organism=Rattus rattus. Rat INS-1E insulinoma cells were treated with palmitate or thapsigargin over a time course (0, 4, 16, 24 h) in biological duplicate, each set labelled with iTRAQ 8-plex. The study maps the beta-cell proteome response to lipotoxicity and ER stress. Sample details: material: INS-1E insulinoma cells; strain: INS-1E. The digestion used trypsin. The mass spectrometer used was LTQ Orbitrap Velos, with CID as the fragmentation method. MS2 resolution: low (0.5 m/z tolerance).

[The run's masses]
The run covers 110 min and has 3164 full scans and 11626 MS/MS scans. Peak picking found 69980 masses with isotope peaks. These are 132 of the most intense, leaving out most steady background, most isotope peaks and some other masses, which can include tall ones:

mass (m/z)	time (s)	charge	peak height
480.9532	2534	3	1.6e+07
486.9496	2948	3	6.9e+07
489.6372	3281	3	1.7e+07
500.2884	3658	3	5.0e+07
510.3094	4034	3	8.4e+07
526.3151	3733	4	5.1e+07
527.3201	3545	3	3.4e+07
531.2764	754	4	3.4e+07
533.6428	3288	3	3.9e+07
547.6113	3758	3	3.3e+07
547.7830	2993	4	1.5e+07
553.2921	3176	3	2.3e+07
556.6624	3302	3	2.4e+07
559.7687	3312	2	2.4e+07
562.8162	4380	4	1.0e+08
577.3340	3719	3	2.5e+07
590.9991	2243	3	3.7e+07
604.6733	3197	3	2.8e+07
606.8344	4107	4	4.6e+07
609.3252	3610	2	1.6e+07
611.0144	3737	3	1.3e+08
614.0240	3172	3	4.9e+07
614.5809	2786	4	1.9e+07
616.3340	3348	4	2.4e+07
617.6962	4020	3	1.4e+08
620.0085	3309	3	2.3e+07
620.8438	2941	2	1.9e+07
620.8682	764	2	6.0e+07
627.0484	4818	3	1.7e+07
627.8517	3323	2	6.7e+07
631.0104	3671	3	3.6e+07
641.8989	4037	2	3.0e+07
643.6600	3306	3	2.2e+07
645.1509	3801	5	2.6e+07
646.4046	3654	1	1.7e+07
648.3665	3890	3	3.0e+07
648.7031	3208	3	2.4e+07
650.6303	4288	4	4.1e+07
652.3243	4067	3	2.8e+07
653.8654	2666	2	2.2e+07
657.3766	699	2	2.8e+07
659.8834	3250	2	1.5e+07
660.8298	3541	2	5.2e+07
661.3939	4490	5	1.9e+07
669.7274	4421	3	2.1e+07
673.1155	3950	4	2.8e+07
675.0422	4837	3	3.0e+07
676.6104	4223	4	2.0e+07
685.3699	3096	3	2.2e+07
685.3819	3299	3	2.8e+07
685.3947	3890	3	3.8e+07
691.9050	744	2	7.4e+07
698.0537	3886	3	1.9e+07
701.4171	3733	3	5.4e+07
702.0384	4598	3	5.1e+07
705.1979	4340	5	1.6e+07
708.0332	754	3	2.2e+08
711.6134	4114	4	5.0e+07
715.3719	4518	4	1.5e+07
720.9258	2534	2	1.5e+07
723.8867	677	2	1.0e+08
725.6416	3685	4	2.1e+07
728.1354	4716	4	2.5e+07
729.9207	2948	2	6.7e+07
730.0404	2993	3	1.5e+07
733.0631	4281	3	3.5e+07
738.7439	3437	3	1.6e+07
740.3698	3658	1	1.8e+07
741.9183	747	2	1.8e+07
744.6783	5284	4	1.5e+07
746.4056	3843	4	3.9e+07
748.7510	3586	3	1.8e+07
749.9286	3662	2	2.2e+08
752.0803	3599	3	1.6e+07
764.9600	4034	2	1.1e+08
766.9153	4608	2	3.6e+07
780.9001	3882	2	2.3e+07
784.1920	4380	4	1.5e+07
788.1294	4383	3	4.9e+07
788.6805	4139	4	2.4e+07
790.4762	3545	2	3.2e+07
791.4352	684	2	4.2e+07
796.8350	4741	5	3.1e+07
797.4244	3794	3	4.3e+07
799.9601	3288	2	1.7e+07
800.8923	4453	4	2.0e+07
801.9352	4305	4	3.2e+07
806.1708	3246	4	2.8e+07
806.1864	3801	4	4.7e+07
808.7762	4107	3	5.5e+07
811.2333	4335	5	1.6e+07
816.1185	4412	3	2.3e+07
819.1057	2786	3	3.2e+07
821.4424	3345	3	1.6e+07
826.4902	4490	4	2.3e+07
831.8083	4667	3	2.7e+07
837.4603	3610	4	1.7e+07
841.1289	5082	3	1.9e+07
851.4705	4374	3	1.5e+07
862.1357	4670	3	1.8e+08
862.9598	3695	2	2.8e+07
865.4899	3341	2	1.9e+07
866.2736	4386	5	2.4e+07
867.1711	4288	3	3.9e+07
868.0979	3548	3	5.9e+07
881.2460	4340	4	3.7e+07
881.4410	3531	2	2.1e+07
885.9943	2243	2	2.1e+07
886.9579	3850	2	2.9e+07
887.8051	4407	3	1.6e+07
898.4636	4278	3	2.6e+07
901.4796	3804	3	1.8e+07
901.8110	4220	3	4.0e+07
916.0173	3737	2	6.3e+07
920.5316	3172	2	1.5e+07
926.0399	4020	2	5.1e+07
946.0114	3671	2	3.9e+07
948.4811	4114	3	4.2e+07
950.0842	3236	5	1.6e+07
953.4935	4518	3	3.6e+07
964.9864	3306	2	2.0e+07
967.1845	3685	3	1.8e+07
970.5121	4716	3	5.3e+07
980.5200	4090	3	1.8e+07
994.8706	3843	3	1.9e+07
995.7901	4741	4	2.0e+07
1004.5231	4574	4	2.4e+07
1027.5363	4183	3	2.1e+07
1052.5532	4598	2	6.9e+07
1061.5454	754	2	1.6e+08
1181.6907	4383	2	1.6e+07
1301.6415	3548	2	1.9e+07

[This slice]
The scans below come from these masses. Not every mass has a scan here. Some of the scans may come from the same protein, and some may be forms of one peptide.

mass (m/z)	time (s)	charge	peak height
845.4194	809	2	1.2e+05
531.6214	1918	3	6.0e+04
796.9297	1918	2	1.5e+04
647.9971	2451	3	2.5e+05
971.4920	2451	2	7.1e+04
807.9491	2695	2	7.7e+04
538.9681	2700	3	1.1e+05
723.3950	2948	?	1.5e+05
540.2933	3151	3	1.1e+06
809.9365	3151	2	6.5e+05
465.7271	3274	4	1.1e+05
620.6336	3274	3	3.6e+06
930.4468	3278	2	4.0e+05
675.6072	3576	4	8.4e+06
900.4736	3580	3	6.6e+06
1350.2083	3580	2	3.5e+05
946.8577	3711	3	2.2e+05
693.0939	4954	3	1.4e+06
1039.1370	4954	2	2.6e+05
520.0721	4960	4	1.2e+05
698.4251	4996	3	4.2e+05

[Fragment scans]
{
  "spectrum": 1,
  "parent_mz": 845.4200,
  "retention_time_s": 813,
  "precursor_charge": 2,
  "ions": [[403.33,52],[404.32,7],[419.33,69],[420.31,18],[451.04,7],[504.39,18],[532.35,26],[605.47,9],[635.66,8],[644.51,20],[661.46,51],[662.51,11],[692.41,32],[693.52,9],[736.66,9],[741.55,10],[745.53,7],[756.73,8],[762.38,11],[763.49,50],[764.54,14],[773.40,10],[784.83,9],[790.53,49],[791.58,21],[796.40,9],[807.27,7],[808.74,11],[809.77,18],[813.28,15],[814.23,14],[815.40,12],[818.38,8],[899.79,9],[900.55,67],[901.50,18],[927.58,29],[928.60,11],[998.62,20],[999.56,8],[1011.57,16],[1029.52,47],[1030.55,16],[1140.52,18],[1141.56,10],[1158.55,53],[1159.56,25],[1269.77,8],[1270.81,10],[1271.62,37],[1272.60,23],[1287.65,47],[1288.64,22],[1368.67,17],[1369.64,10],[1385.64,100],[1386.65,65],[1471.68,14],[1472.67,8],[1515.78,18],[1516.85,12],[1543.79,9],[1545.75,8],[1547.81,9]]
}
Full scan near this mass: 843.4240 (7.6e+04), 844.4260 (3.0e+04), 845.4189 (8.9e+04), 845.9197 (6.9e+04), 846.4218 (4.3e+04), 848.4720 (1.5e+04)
Ions assigned: y3+ = 403.33 | y5+ = 605.47 | y6+ = 692.41 | y7+ = 763.49 | y8+ = 900.55 | y8++ = 451.04 | y9+ = 1029.52 | y10+ = 1158.55 | y11+ = 1271.62 | b1+ = 419.33 | b2+ = 532.35 | b3+ = 661.46 | b4+ = 790.53 | b5+ = 927.58 | b6+ = 998.62 | b9+ = 1287.65 | b11+ = 1515.78 | y7-H2O+ = 745.53 | y10-H2O+ = 1140.52 | b4-NH3+ = 773.40 | b9-H2O+ = 1269.77 | b10-H2O+ = 1368.67 | a2+ = 504.39 | b3-NH3+ or b9++ = 644.51 | y3+ isotope = 404.32 | b1+ isotope = 420.31 | b3+ isotope = 662.51 | y6+ isotope = 693.52 | y7+ isotope = 764.54 | b4+ isotope = 791.58 | y8+ isotope = 901.50 | b5+ isotope = 928.60 | b6+ isotope = 999.56 | y9+ isotope = 1030.55 | y10+ isotope = 1159.56 | y11+ isotope = 1272.60 | b9+ isotope = 1288.64 | b10-H2O+ isotope = 1369.64 | b11+ isotope = 1516.85
Candidate: (itraq8)-NIEEHASSDVER (high, 99%)

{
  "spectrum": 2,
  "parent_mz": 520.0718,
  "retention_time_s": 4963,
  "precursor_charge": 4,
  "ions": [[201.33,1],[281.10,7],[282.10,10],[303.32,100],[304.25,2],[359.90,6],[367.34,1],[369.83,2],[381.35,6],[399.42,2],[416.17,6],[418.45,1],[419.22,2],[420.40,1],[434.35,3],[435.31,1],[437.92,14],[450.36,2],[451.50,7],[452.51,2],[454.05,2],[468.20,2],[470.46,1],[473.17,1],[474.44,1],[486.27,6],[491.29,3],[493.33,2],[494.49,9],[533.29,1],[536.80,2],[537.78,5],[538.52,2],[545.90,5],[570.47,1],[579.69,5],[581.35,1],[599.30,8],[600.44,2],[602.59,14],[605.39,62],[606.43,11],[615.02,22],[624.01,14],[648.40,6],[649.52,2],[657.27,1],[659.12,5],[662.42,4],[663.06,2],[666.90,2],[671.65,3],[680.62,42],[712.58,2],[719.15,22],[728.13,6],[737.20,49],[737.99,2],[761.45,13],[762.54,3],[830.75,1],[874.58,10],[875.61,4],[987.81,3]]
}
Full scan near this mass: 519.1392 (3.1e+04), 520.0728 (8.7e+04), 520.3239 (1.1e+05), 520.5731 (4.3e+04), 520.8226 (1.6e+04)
Ions assigned: y1+ = 451.50 | y3+ = 605.39 | y3++ = 303.32 | y4++ = 359.90 | y8++ = 545.90 | y9++ = 602.59 | y10++ = 659.12 | b3+ = 648.40 | b4+ = 761.45 | b5+ = 874.58 | b5++ = 437.92 | b6++ = 494.49 | b9++ = 624.01 | b10++ = 680.62 | b11++ = 737.20 | y2-NH3+ = 491.29 | y7-H2O++ = 493.33 | b9-H2O++ = 615.02 | b11-H2O++ = 728.13 | y1+ isotope = 452.51 | y3+ isotope = 606.43 | b3+ isotope = 649.52 | b4+ isotope = 762.54 | b5+ isotope = 875.61
Candidate: (itraq8)-EVDILISTALIPGK(itraq8) (high, 99%)

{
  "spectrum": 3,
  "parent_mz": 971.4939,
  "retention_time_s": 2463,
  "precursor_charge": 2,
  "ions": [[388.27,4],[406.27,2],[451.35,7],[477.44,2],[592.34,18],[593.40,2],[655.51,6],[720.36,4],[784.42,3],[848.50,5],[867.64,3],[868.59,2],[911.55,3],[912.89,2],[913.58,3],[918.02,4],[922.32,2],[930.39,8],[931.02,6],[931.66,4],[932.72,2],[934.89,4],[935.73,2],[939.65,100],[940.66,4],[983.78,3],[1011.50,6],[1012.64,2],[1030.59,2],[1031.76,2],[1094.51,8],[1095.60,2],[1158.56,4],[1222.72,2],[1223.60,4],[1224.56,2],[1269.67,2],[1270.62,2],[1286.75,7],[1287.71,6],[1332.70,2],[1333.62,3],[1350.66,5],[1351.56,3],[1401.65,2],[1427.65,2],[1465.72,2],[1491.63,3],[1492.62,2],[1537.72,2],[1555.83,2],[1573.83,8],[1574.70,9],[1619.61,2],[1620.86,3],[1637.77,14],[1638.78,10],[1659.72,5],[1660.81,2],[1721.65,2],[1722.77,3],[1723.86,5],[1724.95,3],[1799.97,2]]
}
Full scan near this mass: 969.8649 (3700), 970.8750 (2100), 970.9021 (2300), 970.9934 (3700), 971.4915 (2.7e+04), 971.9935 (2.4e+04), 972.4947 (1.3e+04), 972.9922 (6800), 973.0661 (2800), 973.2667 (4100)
Ions assigned: y1+ = 451.35 | y3+ = 655.51 | y4+ = 784.42 | y6+ = 1094.51 | y7+ = 1222.72 | y8+ = 1350.66 | y9+ = 1465.72 | b1+ = 406.27 | b2+ = 477.44 | b3+ = 592.34 | b4+ = 720.36 | b5+ = 848.50 | b6+ = 1011.50 | b7+ = 1158.56 | b10+ = 1491.63 | y5-H2O+ = 913.58 | y8-H2O+ = 1332.70 | y8-NH3+ = 1333.62 | b8-H2O+ = 1269.67 | b8-NH3+ = 1270.62 | b3+ isotope = 593.40 | b6+ isotope = 1012.64 | y6+ isotope = 1095.60 | y8+ isotope = 1351.56 | b10+ isotope = 1492.62
Candidate: (itraq8)-TADQQYM(ox)EGFK(itraq8) (high, 99%)

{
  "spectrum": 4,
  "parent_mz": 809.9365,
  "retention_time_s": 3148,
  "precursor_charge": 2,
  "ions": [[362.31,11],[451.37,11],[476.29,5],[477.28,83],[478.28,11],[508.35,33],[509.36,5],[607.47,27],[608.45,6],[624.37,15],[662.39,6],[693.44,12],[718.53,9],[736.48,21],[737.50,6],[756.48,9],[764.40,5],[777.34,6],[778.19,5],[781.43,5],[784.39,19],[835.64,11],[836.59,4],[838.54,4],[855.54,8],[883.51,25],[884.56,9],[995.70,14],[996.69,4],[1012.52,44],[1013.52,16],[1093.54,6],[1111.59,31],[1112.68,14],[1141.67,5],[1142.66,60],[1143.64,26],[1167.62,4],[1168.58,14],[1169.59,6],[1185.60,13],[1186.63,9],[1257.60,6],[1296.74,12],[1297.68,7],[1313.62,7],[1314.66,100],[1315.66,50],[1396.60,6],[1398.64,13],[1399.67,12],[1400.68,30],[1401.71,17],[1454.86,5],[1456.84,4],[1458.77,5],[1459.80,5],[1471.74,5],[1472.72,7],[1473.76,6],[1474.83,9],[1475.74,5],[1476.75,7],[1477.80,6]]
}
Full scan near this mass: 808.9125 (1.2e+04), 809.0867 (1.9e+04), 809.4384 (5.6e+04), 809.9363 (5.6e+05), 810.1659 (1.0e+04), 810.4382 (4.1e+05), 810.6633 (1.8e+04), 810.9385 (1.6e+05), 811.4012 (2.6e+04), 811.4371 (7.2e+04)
Ions assigned: y1+ = 451.37 | y2+ = 508.35 | y3+ = 607.47 | y4+ = 736.48 | y5+ = 835.64 | y6+ = 995.70 | y7+ = 1142.66 | y8+ = 1257.60 | b1+ = 362.31 | b2+ = 477.28 | b3+ = 624.37 | b4+ = 784.39 | b5+ = 883.51 | b6+ = 1012.52 | b7+ = 1111.59 | b8+ = 1168.58 | y4-H2O+ = 718.53 | b7-H2O+ = 1093.54 | a5+ = 855.54 | b2+ isotope = 478.28 | y2+ isotope = 509.36 | y3+ isotope = 608.45 | y4+ isotope = 737.50 | y5+ isotope = 836.59 | b5+ isotope = 884.56 | y6+ isotope = 996.69 | b6+ isotope = 1013.52 | b7+ isotope = 1112.68 | y7+ isotope = 1143.64 | b8+ isotope = 1169.59
Candidate: (itraq8)-GDFC(cam)VEVGK(itraq8) (high, 99%)

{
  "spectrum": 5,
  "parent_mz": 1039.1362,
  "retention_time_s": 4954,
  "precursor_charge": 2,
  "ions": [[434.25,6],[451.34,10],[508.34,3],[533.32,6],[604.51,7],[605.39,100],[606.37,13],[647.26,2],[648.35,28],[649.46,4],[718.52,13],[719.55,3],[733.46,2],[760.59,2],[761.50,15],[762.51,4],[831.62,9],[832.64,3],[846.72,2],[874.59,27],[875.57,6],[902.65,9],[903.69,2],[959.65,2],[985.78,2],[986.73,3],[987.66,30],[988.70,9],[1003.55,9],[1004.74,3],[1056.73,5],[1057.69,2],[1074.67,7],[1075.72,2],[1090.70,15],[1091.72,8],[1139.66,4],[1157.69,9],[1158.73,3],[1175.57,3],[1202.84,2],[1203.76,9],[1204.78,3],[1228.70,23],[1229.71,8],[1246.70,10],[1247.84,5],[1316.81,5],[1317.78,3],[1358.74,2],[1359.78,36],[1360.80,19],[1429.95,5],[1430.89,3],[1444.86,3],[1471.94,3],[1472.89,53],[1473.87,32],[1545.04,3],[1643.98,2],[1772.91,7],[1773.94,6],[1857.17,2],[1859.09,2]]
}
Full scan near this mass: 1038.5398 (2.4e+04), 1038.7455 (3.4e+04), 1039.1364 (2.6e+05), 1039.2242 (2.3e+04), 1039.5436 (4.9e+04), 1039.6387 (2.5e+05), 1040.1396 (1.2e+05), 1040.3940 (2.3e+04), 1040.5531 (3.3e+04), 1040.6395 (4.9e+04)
The same neutral mass as scan 2, at another charge and at about the same time. The peaks in common include that scan's b3+, b4+, b5+, y1+ and y3+.
Ions assigned: y1+ = 451.34 | y2+ = 508.34 | y3+ = 605.39 | y4+ = 718.52 | y5+ = 831.62 | y6+ = 902.65 | y7+ = 1003.55 | y8+ = 1090.70 | y9+ = 1203.76 | y10+ = 1316.81 | y11+ = 1429.95 | y12+ = 1545.04 | y13+ = 1643.98 | b1+ = 434.25 | b2+ = 533.32 | b3+ = 648.35 | b4+ = 761.50 | b5+ = 874.59 | b6+ = 987.66 | b7+ = 1074.67 | b8+ = 1175.57 | b9+ = 1246.70 | b10+ = 1359.78 | b11+ = 1472.89 | y7-H2O+ = 985.78 | y7-NH3+ = 986.73 | b7-H2O+ = 1056.73 | b8-H2O+ = 1157.69 | b9-H2O+ = 1228.70 | a4+ = 733.46 | a6+ = 959.65 | a11+ = 1444.86 | y3+ isotope = 606.37 | b3+ isotope = 649.46 | y4+ isotope = 719.55 | b4+ isotope = 762.51 | y5+ isotope = 832.64 | b5+ isotope = 875.57 | y6+ isotope = 903.69 | b6+ isotope = 988.70 | y7+ isotope = 1004.74 | b7-H2O+ isotope = 1057.69 | b7+ isotope = 1075.72 | y8+ isotope = 1091.72 | b8-H2O+ isotope = 1158.73 | y9+ isotope = 1204.78 | b9-H2O+ isotope = 1229.71 | b9+ isotope = 1247.84 | y10+ isotope = 1317.78 | b10+ isotope = 1360.80 | y11+ isotope = 1430.89 | b11+ isotope = 1473.87
Candidate: (itraq8)-EVDILISTALIPGK(itraq8) (high, 99%)

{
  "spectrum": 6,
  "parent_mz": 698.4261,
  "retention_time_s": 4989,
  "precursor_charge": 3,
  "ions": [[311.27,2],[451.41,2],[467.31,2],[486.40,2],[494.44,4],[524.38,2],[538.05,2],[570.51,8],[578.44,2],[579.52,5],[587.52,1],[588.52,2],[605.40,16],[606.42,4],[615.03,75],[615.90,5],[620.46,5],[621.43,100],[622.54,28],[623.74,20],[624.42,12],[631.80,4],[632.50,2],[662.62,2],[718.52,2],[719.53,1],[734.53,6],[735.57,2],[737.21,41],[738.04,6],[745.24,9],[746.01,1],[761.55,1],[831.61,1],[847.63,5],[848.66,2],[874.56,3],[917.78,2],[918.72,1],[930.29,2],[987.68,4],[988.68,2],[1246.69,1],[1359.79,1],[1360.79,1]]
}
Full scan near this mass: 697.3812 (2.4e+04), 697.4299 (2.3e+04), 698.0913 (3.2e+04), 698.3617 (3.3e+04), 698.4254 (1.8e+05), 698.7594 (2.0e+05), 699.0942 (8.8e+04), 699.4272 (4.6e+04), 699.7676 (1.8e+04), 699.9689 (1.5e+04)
Compared with scan 2, the neutral mass is about 16.00 Da heavier. Recurring here: that scan's b5+, b6++, b11++ and y1+. Moved by the same mass, divided by the ion's charge: scan 2's y3+ to 621.43, y3++ to 311.27.
Ions assigned: y1+ = 451.41 | y3+ = 621.43 | y3++ = 311.27 | y4+ = 734.53 | y5+ = 847.63 | b5+ = 874.56 | b6+ = 987.68 | b6++ = 494.44 | b11++ = 737.21 | b8-H2O++ = 579.52 | b9-H2O++ = 615.03 | a3+ = 620.46 | y3+ isotope = 622.54 | y4+ isotope = 735.57 | y5+ isotope = 848.66 | b6+ isotope = 988.68
Candidate: (itraq8)-EVDILISTALIP(ox)GK(itraq8) (medium, 65%)

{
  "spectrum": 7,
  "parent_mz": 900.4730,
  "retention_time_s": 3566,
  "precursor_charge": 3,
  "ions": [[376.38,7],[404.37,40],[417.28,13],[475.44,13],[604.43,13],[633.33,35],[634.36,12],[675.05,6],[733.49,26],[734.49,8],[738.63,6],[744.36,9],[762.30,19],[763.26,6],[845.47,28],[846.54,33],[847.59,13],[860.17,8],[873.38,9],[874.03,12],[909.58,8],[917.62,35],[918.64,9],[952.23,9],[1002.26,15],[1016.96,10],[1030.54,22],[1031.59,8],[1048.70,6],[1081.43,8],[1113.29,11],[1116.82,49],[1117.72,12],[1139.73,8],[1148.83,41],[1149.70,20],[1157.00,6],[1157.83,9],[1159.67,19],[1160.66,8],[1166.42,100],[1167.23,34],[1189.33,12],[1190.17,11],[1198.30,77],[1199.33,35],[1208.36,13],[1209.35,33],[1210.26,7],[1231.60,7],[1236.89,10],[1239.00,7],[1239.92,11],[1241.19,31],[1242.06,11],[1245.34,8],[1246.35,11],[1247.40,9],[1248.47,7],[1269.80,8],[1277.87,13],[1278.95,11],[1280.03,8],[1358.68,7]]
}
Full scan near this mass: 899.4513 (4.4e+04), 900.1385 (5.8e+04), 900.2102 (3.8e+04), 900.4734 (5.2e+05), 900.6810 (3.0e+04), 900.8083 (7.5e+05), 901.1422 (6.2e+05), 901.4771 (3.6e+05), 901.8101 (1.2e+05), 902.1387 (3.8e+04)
Ions assigned: y3+ = 417.28 | y5+ = 633.33 | y6+ = 762.30 | y7+ = 909.58 | y15++ = 1048.70 | y16++ = 1113.29 | y17++ = 1148.83 | b1+ = 404.37 | b2+ = 475.44 | b3+ = 604.43 | b4+ = 733.49 | b5+ = 846.54 | b6+ = 917.62 | b7+ = 1030.54 | b8+ = 1159.67 | b10+ = 1358.68 | y6-H2O+ = 744.36 | y17-H2O++ = 1139.73 | b9-H2O+ = 1269.80 | a1+ = 376.38 | y5+ isotope = 634.36 | b4+ isotope = 734.49 | y6+ isotope = 763.26 | b5+ isotope = 847.59 | b6+ isotope = 918.64 | b7+ isotope = 1031.59 | b8+ isotope = 1160.66
Candidate: (itraq8)-VAEELALEQAK(itraq8)M(ox)ESENQR (high, 99%)

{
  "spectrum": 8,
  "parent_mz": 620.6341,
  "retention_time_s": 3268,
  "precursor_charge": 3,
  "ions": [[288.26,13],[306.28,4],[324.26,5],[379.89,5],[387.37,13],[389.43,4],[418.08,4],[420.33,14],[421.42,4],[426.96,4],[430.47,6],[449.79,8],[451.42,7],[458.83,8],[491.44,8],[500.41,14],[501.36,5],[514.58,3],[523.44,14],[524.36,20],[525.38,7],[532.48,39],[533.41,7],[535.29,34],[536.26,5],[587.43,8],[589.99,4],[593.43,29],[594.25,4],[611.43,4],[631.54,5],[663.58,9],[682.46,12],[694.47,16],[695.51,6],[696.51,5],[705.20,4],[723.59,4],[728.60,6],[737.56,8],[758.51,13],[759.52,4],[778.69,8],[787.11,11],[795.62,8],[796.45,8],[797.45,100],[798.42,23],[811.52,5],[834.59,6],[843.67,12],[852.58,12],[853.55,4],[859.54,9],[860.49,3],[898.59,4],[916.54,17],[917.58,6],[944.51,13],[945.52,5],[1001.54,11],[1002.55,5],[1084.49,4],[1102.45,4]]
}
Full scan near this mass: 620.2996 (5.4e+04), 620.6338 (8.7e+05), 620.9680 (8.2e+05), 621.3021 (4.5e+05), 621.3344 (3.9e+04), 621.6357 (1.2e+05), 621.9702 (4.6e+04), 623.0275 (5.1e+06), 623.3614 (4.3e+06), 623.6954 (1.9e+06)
Ions assigned: y2+ = 288.26 | y3+ = 387.37 | y4+ = 524.36 | y5+ = 611.43 | y6+ = 758.51 | y6++ = 379.89 | y7+ = 859.54 | y7++ = 430.47 | y8+ = 916.54 | y8++ = 458.83 | y9++ = 532.48 | y10++ = 589.99 | y11++ = 663.58 | b1+ = 420.33 | b2+ = 535.29 | b3+ = 682.46 | b4+ = 797.45 | b5+ = 944.51 | b6+ = 1001.54 | b10++ = 737.56 | b11++ = 787.11 | b12++ = 843.67 | y5-H2O+ = 593.43 | y8-H2O+ = 898.59 | y9-H2O++ = 523.44 | b1+ isotope = 421.42 | y4+ isotope = 525.38 | b2+ isotope = 536.26 | y5-H2O+ isotope = 594.25 | y6+ isotope = 759.52 | b4+ isotope = 798.42 | y7+ isotope = 860.49 | y8+ isotope = 917.58 | b5+ isotope = 945.52 | b6+ isotope = 1002.55
Candidate: (itraq8)-DDFDFGTM(ox)SHVIR (high, 99%)

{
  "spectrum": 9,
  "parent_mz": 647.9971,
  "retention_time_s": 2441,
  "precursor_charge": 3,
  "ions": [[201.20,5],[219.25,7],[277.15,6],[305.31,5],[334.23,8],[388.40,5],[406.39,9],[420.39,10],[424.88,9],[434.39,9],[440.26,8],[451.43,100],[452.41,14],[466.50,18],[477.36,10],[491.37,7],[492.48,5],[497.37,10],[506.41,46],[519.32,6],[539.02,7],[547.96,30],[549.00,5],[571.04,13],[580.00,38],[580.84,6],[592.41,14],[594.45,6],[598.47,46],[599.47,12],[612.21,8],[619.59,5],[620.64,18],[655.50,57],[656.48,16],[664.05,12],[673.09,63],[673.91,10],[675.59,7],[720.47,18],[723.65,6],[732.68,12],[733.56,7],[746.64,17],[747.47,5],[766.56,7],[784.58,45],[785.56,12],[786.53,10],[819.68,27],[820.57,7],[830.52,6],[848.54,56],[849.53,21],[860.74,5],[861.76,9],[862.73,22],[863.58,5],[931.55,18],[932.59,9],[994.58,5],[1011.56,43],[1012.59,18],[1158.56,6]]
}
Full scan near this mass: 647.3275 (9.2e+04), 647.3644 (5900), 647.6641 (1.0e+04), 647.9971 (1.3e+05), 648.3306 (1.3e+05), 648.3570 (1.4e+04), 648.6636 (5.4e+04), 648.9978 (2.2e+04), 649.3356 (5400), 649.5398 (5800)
Same neutral mass as scan 3, in a different charge state and at about the same time. The peaks in common include that scan's b3+, b4+, b5+, b6+, b7+, y1+, y3+ and y4+.
Ions assigned: y1+ = 451.43 | y2+ = 598.47 | y3+ = 655.50 | y4+ = 784.58 | y5+ = 931.55 | y5++ = 466.50 | y6++ = 547.96 | b1+ = 406.39 | b2+ = 477.36 | b3+ = 592.41 | b4+ = 720.47 | b5+ = 848.54 | b5++ = 424.88 | b6+ = 1011.56 | b6++ = 506.41 | b7+ = 1158.56 | b7++ = 580.00 | b9++ = 673.09 | b10++ = 746.64 | y1-NH3+ = 434.39 | y4-H2O+ = 766.56 | y6-H2O++ = 539.02 | b5-H2O+ = 830.52 | b6-NH3+ = 994.58 | b6-H2O++ = 497.37 | b7-H2O++ = 571.04 | b9-H2O++ = 664.05 | y1+ isotope = 452.41 | y2+ isotope = 599.47 | y3+ isotope = 656.48 | y4+ isotope = 785.56 | b5+ isotope = 849.53 | y5+ isotope = 932.59 | b6+ isotope = 1012.59
Candidate: (itraq8)-TADQQYM(ox)EGFK(itraq8) (high, 99%)

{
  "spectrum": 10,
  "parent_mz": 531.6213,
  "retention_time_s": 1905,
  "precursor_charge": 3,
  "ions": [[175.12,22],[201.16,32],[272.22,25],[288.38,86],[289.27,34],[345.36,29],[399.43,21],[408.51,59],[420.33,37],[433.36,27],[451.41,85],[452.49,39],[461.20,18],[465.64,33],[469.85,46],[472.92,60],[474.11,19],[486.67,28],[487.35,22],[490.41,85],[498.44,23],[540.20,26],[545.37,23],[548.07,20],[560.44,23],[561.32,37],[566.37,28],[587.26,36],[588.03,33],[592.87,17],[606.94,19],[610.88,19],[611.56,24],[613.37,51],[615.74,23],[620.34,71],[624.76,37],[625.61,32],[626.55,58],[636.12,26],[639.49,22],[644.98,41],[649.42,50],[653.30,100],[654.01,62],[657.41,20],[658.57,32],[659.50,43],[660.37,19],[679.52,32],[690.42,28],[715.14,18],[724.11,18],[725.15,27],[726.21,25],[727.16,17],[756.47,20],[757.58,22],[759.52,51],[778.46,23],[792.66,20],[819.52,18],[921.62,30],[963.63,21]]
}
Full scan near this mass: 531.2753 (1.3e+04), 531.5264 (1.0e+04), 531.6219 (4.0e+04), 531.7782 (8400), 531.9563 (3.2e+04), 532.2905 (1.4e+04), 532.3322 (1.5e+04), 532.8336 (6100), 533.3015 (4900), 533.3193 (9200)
Ions assigned: y1+ = 175.12 | y3+ = 345.36 | y5+ = 561.32 | y6+ = 690.42 | y7+ = 819.52 | y10++ = 587.26 | b1+ = 420.33 | b7++ = 560.44 | b8++ = 624.76 | b3-H2O+ = 657.41 | b4-H2O+ = 756.47
Candidate: (itraq8)-DRVVEESELGR (high, 99%)

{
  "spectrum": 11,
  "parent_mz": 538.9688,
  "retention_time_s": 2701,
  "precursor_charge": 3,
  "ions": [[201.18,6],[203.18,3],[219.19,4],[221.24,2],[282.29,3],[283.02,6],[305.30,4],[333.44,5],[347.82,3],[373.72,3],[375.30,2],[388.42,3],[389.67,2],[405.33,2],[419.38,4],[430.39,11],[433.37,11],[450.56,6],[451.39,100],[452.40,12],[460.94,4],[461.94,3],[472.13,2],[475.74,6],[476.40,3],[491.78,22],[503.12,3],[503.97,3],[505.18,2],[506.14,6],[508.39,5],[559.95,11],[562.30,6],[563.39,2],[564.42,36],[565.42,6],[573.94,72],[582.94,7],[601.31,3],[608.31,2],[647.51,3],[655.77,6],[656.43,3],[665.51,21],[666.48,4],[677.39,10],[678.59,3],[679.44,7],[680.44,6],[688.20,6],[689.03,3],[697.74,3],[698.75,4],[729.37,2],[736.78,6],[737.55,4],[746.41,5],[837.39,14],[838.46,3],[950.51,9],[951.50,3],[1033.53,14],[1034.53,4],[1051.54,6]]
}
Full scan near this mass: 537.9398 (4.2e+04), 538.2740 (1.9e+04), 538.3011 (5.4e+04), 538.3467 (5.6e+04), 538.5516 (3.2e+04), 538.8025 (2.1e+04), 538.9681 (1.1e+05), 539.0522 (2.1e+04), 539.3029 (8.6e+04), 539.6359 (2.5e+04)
Ions assigned: y1+ = 451.39 | y2+ = 564.42 | y3+ = 665.51 | b2+ = 562.30 | b3+ = 677.39 | b4+ = 837.39 | b5+ = 950.51 | b5++ = 475.74 | b6+ = 1051.54 | y3-H2O+ = 647.51 | b6-H2O+ = 1033.53 | b7-H2O++ = 573.94 | a1+ = 405.33 | b1+ or y1-H2O+ = 433.37 | y1+ isotope = 452.40 | b2+ isotope = 563.39 | y2+ isotope = 565.42 | y3+ isotope = 666.48 | b3+ isotope = 678.59 | b4+ isotope = 838.46 | b5+ isotope = 951.50
Candidate: (itraq8)-QEDC(cam)LTLK(itraq8) (high, 99%)

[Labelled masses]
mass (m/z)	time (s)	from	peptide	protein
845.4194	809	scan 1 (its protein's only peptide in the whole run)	(itraq8)-NIEEHASSDVER	Rab8b (rests on one peptide)
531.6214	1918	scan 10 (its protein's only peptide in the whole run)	(itraq8)-DRVVEESELGR	C9 (rests on one peptide)
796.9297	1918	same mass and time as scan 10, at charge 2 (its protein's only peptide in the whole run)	(itraq8)-DRVVEESELGR	C9 (rests on one peptide)
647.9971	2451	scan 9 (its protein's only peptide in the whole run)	(itraq8)-TADQQYM(ox)EGFK(itraq8)	Cdc37 (rests on one peptide)
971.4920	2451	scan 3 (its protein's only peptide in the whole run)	(itraq8)-TADQQYM(ox)EGFK(itraq8)	Cdc37 (rests on one peptide)
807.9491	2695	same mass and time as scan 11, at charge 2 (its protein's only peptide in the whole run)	(itraq8)-QEDC(cam)LTLK(itraq8)	Parp8 (rests on one peptide)
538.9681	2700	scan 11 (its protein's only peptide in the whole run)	(itraq8)-QEDC(cam)LTLK(itraq8)	Parp8 (rests on one peptide)
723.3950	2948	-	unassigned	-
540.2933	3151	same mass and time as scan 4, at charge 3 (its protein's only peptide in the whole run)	(itraq8)-GDFC(cam)VEVGK(itraq8)	Nme3 (rests on one peptide)
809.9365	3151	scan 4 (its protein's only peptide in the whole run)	(itraq8)-GDFC(cam)VEVGK(itraq8)	Nme3 (rests on one peptide)
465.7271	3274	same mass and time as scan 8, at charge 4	(itraq8)-DDFDFGTM(ox)SHVIR	Nnt
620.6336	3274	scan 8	(itraq8)-DDFDFGTM(ox)SHVIR	Nnt
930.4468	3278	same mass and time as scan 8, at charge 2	(itraq8)-DDFDFGTM(ox)SHVIR	Nnt
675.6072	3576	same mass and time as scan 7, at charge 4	(itraq8)-VAEELALEQAK(itraq8)M(ox)ESENQR	Chchd3
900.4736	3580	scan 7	(itraq8)-VAEELALEQAK(itraq8)M(ox)ESENQR	Chchd3
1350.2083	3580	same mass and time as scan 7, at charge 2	(itraq8)-VAEELALEQAK(itraq8)M(ox)ESENQR	Chchd3
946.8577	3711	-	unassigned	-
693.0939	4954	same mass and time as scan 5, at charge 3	(itraq8)-EVDILISTALIPGK(itraq8)	Nnt
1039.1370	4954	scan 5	(itraq8)-EVDILISTALIPGK(itraq8)	Nnt
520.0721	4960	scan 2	(itraq8)-EVDILISTALIPGK(itraq8)	Nnt
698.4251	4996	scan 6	(itraq8)-EVDILISTALIP(ox)GK(itraq8) (uncertain)	Nnt, if the peptide is right

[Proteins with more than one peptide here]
- Scans 2, 5 and 8: 2 peptides of proton-translocating NAD(P)(+) transhydrogenase (Nnt, A0A8I6A0P0, Rattus norvegicus). These scans cover residues 365-378 and 467-479 of its 1141 residues. Scan 6 may belong here too.